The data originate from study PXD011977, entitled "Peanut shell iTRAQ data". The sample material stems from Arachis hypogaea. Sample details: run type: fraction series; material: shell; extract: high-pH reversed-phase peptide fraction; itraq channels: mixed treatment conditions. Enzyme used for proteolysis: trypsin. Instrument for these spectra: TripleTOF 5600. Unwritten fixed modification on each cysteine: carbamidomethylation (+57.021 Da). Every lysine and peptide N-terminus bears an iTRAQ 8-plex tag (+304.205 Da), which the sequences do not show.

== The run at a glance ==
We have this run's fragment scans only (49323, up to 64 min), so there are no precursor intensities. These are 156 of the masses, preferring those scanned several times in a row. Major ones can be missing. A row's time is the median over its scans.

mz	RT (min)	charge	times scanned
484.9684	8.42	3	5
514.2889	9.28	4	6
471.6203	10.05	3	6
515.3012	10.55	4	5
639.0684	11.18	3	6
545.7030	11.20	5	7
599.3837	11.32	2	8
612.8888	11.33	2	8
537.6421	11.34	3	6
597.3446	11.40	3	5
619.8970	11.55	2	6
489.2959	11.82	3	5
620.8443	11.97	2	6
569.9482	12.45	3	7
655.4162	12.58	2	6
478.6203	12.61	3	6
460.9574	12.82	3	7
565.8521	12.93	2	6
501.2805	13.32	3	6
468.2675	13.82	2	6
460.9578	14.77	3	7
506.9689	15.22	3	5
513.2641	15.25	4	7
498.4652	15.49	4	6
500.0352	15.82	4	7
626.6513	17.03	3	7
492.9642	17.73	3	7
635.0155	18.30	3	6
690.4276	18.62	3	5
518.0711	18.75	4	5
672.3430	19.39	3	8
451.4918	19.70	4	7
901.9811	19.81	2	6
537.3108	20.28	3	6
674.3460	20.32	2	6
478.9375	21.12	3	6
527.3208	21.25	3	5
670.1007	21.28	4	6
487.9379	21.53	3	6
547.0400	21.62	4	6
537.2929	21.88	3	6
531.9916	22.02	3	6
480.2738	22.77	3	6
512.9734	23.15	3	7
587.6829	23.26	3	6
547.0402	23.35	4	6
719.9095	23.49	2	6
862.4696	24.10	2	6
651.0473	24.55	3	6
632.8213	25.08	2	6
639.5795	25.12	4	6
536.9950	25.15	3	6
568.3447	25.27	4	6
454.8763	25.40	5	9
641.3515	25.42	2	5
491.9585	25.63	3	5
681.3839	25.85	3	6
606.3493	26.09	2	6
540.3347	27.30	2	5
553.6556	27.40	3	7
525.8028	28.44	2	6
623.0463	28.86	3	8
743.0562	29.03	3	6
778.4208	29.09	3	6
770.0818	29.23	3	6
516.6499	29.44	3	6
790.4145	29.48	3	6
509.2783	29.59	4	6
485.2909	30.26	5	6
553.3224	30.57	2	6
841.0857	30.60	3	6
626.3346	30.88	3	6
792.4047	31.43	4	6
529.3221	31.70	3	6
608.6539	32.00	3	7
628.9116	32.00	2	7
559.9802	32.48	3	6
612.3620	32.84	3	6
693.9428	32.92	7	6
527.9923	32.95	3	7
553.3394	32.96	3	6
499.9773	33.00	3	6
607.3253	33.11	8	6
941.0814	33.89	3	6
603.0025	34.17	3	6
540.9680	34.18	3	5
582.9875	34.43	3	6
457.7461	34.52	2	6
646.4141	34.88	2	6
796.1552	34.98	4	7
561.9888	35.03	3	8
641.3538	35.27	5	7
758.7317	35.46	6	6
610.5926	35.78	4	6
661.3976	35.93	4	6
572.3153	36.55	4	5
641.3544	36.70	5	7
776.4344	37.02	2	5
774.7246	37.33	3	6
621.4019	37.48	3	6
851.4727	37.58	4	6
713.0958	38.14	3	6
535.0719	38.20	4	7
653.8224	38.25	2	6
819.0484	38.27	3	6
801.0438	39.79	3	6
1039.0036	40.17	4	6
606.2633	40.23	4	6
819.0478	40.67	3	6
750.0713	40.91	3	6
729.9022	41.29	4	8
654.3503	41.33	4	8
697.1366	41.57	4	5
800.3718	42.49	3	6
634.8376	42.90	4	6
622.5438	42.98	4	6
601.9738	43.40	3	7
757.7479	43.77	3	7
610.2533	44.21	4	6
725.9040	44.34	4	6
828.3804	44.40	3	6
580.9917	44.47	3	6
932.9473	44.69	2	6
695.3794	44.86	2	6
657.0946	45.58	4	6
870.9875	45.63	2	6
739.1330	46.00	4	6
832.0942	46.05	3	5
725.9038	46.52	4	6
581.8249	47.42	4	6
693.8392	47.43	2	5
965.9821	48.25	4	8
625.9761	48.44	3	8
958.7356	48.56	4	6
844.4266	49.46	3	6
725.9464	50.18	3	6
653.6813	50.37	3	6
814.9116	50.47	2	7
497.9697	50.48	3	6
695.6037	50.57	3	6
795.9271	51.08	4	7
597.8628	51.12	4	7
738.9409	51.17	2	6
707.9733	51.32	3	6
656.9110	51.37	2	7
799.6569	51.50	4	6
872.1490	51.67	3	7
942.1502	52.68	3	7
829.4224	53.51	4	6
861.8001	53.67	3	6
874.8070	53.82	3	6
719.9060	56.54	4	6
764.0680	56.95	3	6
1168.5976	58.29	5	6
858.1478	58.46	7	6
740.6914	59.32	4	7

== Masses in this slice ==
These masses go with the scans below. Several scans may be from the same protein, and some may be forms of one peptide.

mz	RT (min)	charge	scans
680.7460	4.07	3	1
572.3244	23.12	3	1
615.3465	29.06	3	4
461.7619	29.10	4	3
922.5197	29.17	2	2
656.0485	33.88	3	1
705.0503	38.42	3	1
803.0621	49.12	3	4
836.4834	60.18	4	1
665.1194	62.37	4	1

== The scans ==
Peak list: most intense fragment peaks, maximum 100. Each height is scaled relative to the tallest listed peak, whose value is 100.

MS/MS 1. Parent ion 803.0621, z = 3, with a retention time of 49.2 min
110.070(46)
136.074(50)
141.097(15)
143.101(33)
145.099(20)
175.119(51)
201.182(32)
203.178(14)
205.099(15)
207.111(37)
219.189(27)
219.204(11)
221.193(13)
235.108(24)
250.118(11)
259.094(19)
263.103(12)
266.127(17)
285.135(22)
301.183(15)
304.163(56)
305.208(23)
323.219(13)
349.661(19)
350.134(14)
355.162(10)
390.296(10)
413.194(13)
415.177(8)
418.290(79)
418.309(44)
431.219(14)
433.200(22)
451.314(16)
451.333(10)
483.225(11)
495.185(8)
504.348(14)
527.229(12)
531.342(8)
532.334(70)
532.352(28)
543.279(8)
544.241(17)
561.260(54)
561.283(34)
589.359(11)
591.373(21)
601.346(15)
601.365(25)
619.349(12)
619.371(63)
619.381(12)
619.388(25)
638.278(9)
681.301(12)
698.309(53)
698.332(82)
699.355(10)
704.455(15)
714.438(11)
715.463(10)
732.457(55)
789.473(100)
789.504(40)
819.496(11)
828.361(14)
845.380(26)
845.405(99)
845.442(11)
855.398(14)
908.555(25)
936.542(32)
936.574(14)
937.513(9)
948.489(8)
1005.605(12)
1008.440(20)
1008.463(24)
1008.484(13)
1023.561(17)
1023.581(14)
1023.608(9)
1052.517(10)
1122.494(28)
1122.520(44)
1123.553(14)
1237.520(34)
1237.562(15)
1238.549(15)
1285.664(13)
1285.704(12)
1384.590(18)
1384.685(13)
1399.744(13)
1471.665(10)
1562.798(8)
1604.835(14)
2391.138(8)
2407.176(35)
Potential peptides: not identified

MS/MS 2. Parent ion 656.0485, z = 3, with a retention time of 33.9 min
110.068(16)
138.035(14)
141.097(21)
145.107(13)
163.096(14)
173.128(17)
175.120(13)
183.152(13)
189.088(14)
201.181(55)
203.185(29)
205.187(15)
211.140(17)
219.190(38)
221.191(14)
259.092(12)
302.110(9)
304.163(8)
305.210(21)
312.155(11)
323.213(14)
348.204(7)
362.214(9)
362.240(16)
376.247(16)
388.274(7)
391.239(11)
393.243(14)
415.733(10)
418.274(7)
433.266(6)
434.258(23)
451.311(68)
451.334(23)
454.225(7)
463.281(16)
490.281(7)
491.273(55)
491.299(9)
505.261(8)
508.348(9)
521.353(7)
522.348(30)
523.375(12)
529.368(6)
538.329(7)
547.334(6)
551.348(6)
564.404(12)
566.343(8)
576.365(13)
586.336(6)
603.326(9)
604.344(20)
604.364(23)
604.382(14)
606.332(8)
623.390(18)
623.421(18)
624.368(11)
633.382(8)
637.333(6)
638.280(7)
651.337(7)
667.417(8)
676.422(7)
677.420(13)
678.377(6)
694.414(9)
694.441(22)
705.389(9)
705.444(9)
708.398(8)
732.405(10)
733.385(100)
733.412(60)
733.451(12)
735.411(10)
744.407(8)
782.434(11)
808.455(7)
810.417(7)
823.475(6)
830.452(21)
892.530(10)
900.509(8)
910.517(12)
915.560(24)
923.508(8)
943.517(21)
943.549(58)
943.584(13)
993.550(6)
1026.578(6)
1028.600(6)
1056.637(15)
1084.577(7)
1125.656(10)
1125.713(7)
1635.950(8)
Potential peptides:
#1 GELEPLLSEATAK [99%]
Source protein: Electron transporter/thiol-disulfide exchange intermediate protein (Ahy_B02g058964, B4UW61)
Identified fragments: 362.240 [b1], 451.311 [y1], 463.281 [a2], 491.273 [b2], 522.348 [y2], 576.365 [a3], 604.364 [b3], 676.422 [y4-H2O], 677.420 [y4-NH3], 694.441 [y4], 733.412 [b4], 823.475 [y5], 830.452 [b5], 910.517 [y6], 943.549 [b6], 1056.637 [b7], 1125.656 [b8-H2O]

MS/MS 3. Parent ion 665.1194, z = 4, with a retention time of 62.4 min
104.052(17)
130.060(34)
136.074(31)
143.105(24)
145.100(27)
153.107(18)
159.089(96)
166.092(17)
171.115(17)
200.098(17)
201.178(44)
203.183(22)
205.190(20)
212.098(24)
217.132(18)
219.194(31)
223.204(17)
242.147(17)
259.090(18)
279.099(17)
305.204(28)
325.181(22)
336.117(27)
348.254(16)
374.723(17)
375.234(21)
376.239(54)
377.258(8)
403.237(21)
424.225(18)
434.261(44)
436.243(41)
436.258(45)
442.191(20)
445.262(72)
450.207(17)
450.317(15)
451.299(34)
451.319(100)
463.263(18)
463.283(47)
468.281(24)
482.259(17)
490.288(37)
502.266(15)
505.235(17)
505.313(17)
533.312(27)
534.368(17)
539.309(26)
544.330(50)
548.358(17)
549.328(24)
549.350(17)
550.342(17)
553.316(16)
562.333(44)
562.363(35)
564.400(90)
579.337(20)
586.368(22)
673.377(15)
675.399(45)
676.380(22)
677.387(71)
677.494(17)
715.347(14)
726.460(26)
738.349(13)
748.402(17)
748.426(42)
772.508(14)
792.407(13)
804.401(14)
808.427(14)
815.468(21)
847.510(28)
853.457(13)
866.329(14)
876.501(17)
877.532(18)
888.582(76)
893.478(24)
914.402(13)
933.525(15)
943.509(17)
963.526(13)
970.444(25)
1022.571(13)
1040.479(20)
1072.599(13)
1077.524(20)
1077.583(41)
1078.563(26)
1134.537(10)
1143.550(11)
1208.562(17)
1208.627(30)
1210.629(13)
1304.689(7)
Potential peptides:
#1 MIQAVDDMLGYDIPNLLK [99%]
Source protein: GrpE protein homolog (Ahy_A07g031245, A0A445C3C5)
Identified fragments: 104.052 [immonium M], 136.074 [immonium Y], 336.117 [int(GYD)], 436.258 [b1], 451.319 [y1], 549.328 [b2], 550.342 [y7-NH3^2], 564.400 [y2], 677.387 [b3], 677.494 [y3], 748.426 [b4], 847.510 [b5], 888.582 [y5]

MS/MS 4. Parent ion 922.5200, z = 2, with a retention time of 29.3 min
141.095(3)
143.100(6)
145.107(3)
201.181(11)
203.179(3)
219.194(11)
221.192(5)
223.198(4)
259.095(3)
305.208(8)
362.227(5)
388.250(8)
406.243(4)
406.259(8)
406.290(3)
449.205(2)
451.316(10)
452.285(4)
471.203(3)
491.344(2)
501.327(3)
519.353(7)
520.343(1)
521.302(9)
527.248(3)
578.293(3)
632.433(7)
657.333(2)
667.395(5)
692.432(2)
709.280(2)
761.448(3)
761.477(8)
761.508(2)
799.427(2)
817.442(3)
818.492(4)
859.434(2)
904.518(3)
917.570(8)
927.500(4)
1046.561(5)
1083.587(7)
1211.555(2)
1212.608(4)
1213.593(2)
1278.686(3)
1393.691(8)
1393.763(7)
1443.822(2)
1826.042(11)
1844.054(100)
Potential peptides:
#1 TLLEGVEMTDK [99%]
Source protein: GrpE protein homolog (Ahy_A07g031245, A0A445C3C5)
Identified fragments: 406.259 [b1], 451.316 [y1], 491.344 [a2], 501.327 [b2-H2O], 519.353 [b2], 632.433 [b3], 667.395 [y3], 761.477 [b4], 818.492 [b5], 917.570 [b6], 1083.587 [y7], 1212.608 [y8], 1278.686 [b9], 1393.691 [b10]

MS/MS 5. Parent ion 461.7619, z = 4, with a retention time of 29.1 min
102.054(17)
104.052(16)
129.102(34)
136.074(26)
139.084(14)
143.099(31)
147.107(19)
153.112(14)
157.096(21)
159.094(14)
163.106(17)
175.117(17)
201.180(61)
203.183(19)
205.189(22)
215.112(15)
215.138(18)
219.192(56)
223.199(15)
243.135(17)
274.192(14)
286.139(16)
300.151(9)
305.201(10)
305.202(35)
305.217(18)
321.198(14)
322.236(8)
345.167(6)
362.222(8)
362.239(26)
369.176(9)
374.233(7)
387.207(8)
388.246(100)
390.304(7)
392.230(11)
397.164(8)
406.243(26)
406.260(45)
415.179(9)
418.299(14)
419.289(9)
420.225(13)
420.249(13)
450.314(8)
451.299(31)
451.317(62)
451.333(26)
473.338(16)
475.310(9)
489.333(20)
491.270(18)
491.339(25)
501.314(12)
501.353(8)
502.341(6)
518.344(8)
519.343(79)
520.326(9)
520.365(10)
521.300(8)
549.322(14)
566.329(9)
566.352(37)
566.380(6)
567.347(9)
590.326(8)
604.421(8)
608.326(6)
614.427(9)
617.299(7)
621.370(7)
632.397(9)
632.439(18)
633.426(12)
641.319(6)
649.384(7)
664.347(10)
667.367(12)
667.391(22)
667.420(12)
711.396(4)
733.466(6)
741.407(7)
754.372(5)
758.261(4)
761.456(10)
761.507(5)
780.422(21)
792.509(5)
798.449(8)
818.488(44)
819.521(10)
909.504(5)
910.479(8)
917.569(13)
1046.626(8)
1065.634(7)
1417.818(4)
The same neutral mass as scan 4, at another charge and at about the same time. Shared peaks include that scan's b1, b2, b3, b5, b6, y1 and y3.
Potential peptides:
#1 TLLEGVEMTDK [99%]
Source protein: GrpE protein homolog (Ahy_A07g031245, A0A445C3C5)
Identified fragments: 102.054 [immonium E], 104.052 [immonium M], 286.139 [int(EGV)], 406.260 [b1], 415.179 [int(EGVE)], 451.317 [y1], 519.343 [b2], 549.322 [y2-NH3], 566.352 [y2], 614.427 [b3-H2O], 632.439 [b3], 649.384 [y3-H2O], 667.391 [y3], 761.456 [b4], 780.422 [y4-H2O], 818.488 [b5], 917.569 [b6]

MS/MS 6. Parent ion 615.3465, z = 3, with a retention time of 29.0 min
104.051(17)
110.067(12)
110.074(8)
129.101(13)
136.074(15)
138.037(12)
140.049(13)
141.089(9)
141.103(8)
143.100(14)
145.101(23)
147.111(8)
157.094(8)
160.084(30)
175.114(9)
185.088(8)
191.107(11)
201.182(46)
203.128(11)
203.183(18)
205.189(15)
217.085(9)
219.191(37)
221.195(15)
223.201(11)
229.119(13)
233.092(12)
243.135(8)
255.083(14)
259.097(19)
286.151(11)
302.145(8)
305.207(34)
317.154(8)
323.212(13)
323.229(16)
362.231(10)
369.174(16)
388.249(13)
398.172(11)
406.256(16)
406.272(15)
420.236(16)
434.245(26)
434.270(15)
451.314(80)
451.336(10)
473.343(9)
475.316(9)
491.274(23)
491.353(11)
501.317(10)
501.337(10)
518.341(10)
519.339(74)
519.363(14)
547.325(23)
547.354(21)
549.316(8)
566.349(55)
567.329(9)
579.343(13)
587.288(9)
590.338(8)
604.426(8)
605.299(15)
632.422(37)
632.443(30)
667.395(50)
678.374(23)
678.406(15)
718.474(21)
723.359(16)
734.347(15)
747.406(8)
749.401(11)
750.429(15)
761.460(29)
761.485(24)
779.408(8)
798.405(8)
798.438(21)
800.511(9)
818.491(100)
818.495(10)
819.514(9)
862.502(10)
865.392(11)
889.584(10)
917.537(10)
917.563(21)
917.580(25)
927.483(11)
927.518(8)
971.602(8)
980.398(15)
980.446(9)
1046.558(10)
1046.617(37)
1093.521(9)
Same neutral mass as scan 5, at another charge and at about the same time. Shared peaks include that scan's b1, b2, b4, b5, b6, y1, y2 and y3.
Potential peptides:
#1 TLLEGVEMTDK [99%]
Source protein: GrpE protein homolog (Ahy_A07g031245, A0A445C3C5)
Identified fragments: 104.051 [immonium M], 406.256 [b1], 451.314 [y1], 491.353 [a2], 501.337 [b2-H2O], 519.339 [b2], 549.316 [y2-NH3], 566.349 [y2], 604.426 [a3], 632.422 [b3], 667.395 [y3], 761.460 [b4], 798.438 [y4], 818.491 [b5], 917.563 [b6], 927.483 [y5], 1046.617 [b7]

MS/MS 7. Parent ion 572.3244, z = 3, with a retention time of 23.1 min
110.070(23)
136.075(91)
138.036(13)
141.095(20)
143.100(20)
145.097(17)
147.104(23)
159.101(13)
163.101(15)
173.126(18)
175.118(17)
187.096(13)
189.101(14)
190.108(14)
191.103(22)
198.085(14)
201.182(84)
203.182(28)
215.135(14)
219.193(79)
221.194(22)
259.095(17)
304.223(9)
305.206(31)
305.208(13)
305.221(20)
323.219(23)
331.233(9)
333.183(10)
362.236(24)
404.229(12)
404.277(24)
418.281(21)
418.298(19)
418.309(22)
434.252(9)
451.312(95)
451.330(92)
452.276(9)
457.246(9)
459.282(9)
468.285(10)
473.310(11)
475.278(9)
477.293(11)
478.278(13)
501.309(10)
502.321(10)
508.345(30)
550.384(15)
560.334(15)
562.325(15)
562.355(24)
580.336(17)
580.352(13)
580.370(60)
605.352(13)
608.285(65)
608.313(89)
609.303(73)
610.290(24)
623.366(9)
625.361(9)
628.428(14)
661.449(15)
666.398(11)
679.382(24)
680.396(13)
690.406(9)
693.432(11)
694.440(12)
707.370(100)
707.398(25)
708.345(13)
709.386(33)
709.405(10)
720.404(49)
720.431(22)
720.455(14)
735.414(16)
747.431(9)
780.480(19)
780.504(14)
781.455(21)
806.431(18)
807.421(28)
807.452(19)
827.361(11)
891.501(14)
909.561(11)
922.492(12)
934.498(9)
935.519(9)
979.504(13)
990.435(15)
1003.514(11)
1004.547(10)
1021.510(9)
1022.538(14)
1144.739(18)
Potential peptides:
#1 GMDVVQSIEK selected as M+1 [99%]
Source protein: peptidylprolyl isomerase (Ahy_A01g004005, A0A445EUW6)
Identified fragments: 362.236 [b1], 451.312 [y1], 562.355 [y2-H2O], 580.352 [y2], 608.313 [b3], 693.432 [y3], 694.440 [y3 13C], 707.370 [b4], 780.480 [y4], 806.431 [b5], 891.501 [y5-NH3], 934.498 [b6], 1003.514 [b7-H2O], 1021.510 [b7]

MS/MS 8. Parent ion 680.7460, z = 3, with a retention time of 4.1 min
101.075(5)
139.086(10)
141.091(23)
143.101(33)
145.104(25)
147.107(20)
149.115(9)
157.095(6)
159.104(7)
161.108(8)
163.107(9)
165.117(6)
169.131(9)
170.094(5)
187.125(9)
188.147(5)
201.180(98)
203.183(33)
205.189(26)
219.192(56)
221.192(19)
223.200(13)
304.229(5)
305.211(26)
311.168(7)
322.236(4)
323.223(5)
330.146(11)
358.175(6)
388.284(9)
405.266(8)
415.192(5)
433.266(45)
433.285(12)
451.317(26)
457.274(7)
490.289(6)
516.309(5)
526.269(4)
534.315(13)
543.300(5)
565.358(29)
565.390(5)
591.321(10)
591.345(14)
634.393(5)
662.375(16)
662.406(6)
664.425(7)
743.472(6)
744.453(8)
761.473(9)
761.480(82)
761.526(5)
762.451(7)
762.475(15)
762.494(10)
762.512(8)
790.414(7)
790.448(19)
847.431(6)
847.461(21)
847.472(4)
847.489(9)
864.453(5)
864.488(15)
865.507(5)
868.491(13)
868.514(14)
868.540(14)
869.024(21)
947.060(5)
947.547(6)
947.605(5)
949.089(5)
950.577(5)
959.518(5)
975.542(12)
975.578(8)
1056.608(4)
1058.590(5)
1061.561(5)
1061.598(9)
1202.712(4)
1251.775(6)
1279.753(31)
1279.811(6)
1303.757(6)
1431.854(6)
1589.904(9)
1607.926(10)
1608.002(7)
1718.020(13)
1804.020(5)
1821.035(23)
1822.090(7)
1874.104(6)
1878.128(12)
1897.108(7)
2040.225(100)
Potential peptides:
#1 QTGAQGKPVNK [99%]
Source protein: Succinate--CoA ligase [ADP-forming] subunit beta, mitochondrial (Ahy_A02g009260, A0A445EGP6)
Identified fragments: 305.211 [intact tag], 311.168 [int(PVN)], 433.266 [b1], 451.317 [y1], 516.309 [b2-H2O], 534.315 [b2], 565.358 [y2], 591.345 [b3], 662.375 [b4], 664.425 [y3], 743.472 [y4-H2O], 744.453 [y4-NH3], 761.480 [y4], 847.461 [b6], 1279.753 [b7], 1589.904 [b10], 2040.225 [parent]

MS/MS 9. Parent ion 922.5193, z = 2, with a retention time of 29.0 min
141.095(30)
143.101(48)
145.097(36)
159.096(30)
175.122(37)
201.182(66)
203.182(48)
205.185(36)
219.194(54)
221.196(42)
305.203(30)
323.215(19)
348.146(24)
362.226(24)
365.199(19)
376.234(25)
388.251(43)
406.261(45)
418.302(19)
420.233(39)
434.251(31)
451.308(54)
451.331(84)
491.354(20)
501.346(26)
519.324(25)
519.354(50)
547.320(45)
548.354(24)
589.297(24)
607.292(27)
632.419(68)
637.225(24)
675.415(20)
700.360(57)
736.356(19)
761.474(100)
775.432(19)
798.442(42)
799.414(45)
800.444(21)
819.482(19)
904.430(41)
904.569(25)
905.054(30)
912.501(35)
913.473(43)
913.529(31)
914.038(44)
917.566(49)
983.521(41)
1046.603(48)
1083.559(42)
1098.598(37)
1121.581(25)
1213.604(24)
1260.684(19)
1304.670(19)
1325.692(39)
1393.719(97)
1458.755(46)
Same precursor as scan 4 and at about the same time. The peaks in common include scan 4's b1, b2, b3, b4, b6 and b10.
Potential peptides:
#1 TLLEGVEMTDK [99%]
Source protein: GrpE protein homolog (Ahy_A07g031245, A0A445C3C5)
Identified fragments: 406.261 [b1], 491.354 [a2], 519.354 [b2], 632.419 [b3], 761.474 [b4], 798.442 [y4], 913.529 [parent-H2O^2], 914.038 [parent-H2O^2 13C], 917.566 [b6], 1046.603 [b7], 1083.559 [y7], 1260.684 [b9-H2O], 1325.692 [y9], 1393.719 [b10]

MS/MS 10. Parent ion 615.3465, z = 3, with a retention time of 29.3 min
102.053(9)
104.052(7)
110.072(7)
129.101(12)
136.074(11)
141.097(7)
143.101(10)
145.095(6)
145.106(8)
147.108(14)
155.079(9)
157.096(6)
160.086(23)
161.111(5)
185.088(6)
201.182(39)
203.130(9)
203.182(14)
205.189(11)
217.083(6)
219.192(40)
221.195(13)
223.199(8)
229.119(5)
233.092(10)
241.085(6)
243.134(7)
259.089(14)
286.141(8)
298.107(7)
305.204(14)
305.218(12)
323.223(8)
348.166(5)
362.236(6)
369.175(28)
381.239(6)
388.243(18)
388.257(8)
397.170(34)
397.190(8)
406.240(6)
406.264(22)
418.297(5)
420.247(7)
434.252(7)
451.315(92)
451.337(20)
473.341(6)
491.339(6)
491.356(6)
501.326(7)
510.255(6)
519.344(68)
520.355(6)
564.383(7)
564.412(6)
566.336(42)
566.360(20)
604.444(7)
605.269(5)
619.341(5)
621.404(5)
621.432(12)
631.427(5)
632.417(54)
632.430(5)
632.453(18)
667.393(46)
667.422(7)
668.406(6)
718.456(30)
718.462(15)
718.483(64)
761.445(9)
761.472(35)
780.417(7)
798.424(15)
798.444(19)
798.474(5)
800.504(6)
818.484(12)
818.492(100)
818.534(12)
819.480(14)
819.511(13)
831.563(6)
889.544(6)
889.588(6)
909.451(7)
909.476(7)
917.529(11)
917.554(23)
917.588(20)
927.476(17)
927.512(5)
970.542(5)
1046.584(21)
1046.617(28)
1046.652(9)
The same precursor as scan 6 and at about the same time. The peaks in common include scan 6's b5, b6, b7, y1, y2, y3, y4 and y5.
Potential peptides:
#1 TLLEGVEMTDK [99%]
Source protein: GrpE protein homolog (Ahy_A07g031245, A0A445C3C5)
Identified fragments: 102.053 [immonium E], 104.052 [immonium M], 286.141 [int(EGV)], 406.264 [b1], 451.315 [y1], 491.356 [a2], 501.326 [b2-H2O], 519.344 [b2], 566.336 [y2], 604.444 [a3], 632.430 [b3], 667.393 [y3], 761.472 [b4], 780.417 [y4-H2O], 798.424 [y4], 818.492 [b5], 909.476 [y5-H2O], 917.554 [b6], 927.476 [y5], 1046.617 [b7]

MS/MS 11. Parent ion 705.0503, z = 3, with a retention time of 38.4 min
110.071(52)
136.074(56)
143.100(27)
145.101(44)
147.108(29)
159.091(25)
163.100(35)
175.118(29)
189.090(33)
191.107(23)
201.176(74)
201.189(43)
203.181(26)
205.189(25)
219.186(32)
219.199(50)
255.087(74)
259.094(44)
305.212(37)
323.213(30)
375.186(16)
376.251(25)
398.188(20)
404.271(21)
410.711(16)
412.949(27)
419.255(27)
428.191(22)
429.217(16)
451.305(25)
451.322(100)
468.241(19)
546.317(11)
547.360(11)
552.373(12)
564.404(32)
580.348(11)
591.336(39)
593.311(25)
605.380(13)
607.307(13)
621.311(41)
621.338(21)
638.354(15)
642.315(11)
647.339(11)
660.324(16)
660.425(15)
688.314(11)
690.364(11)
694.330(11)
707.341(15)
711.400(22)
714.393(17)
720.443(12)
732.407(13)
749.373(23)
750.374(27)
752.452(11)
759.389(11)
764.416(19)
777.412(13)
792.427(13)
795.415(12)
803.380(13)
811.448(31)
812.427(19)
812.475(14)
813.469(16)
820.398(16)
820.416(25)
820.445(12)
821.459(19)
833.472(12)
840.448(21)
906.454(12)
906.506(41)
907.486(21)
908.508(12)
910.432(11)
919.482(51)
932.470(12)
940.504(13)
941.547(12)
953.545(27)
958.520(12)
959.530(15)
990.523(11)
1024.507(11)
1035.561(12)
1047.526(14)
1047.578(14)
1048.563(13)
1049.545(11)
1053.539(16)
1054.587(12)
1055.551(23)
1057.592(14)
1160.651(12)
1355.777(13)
Potential peptides:
#1 NSDQAVQILEEMK [99%]
Source protein: Uncharacterized protein (Ahy_A10g047235, A0A445B242)
Identified fragments: 305.212 [intact tag], 419.255 [b1], 451.322 [y1], 593.311 [a3], 621.311 [b3], 711.400 [y3], 749.373 [b4], 795.415 [y11-H2O^2], 803.380 [b5-NH3], 820.416 [b5], 840.448 [y4], 919.482 [b6], 953.545 [y5], 1047.526 [b7]

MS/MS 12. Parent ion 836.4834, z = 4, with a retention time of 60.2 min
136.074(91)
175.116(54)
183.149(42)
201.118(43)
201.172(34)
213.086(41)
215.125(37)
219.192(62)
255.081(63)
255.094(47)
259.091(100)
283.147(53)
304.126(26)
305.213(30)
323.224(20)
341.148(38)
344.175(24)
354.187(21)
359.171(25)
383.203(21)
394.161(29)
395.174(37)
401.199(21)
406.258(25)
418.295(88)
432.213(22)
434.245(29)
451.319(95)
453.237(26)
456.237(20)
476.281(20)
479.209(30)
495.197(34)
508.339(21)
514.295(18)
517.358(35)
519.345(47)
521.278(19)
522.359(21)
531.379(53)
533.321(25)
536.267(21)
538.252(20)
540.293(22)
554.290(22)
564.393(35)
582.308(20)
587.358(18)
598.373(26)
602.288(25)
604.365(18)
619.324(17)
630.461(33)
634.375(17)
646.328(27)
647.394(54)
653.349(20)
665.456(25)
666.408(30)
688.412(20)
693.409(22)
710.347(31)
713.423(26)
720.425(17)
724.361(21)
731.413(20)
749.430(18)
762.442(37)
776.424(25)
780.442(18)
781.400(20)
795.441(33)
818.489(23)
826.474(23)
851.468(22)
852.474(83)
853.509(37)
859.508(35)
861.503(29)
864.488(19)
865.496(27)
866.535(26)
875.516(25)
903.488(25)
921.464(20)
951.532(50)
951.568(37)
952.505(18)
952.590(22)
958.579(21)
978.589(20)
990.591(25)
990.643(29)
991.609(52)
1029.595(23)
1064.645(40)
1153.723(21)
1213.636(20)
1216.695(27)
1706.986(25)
Potential peptides:
#1 TLFEGVIAGGTAGVVVETALYPIDTIK [90%]
Source protein: S-adenosylmethionine carrier 1 (Ahy_B03g063535, A0A444ZXY0)
Identified fragments: 136.074 [immonium Y], 305.213 [intact tag], 406.258 [b1], 451.319 [y1], 519.345 [b2], 564.393 [y2], 665.456 [y3], 666.408 [b3], 795.441 [b4], 852.474 [b5], 951.532 [b6], 1064.645 [b7]

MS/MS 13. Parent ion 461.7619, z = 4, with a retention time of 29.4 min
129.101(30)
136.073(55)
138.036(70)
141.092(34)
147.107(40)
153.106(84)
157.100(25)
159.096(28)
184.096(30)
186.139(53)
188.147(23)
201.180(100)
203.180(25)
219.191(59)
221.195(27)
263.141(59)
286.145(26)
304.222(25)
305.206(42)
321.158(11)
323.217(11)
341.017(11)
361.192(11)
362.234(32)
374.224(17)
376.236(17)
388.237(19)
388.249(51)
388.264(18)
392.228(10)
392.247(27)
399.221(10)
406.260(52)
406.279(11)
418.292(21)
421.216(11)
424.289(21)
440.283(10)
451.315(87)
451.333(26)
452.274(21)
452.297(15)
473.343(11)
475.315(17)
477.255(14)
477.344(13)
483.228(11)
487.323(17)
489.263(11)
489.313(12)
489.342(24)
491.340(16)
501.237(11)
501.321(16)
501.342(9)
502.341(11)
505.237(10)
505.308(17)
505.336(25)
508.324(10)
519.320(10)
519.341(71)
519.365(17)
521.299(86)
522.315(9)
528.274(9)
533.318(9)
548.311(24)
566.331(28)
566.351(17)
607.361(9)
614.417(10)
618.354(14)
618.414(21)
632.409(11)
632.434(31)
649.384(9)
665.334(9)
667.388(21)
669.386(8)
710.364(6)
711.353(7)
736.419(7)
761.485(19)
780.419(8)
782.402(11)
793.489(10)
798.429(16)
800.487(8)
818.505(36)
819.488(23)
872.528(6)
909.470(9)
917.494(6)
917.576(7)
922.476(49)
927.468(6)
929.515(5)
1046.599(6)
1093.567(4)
Same precursor as scan 5 and at about the same time. Recurring here: that scan's b1, b2, b3, b5, b6, y1, y2 and y3.
Potential peptides:
#1 TLLEGVEMTDK [99%]
Source protein: GrpE protein homolog (Ahy_A07g031245, A0A445C3C5)
Identified fragments: 406.260 [b1], 451.315 [y1], 491.340 [a2], 501.342 [b2-H2O], 519.341 [b2], 566.351 [y2], 614.417 [b3-H2O], 632.434 [b3], 649.384 [y3-H2O], 667.388 [y3], 761.485 [b4], 780.419 [y4-H2O], 798.429 [y4], 800.487 [b5-H2O], 818.505 [b5], 909.470 [y5-H2O], 917.576 [b6], 927.468 [y5], 1046.599 [b7]

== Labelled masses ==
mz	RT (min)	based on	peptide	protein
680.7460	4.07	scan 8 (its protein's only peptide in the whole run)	QTGAQGKPVNK	Succinate--CoA ligase [ADP-forming] subunit beta, mitochondrial (A0A445EGP6) (rests on one peptide)
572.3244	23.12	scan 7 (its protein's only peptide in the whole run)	GMDVVQSIEK selected as M+1	peptidylprolyl isomerase (A0A445EUW6) (rests on one peptide)
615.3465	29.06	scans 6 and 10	TLLEGVEMTDK	GrpE protein homolog (A0A445C3C5)
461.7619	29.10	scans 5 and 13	TLLEGVEMTDK	GrpE protein homolog (A0A445C3C5)
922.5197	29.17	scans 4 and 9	TLLEGVEMTDK	GrpE protein homolog (A0A445C3C5)
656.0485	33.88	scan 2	GELEPLLSEATAK	Electron transporter/thiol-disulfide exchange intermediate protein (B4UW61)
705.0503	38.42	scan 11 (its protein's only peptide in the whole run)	NSDQAVQILEEMK	Uncharacterized protein (A0A445B242) (rests on one peptide)
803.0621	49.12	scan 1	no label	-
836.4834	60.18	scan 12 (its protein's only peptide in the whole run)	TLFEGVIAGGTAGVVVETALYPIDTIK	S-adenosylmethionine carrier 1 (A0A444ZXY0) (rests on one peptide)
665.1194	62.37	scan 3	MIQAVDDMLGYDIPNLLK	GrpE protein homolog (A0A445C3C5)

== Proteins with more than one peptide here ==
- Scans 3, 4, 5, 6, 9, 10 and 13: 2 peptides of GrpE protein homolog (Ahy_A07g031245, A0A445C3C5). These scans cover residues 521-538 and 958-968 of its 1044 residues.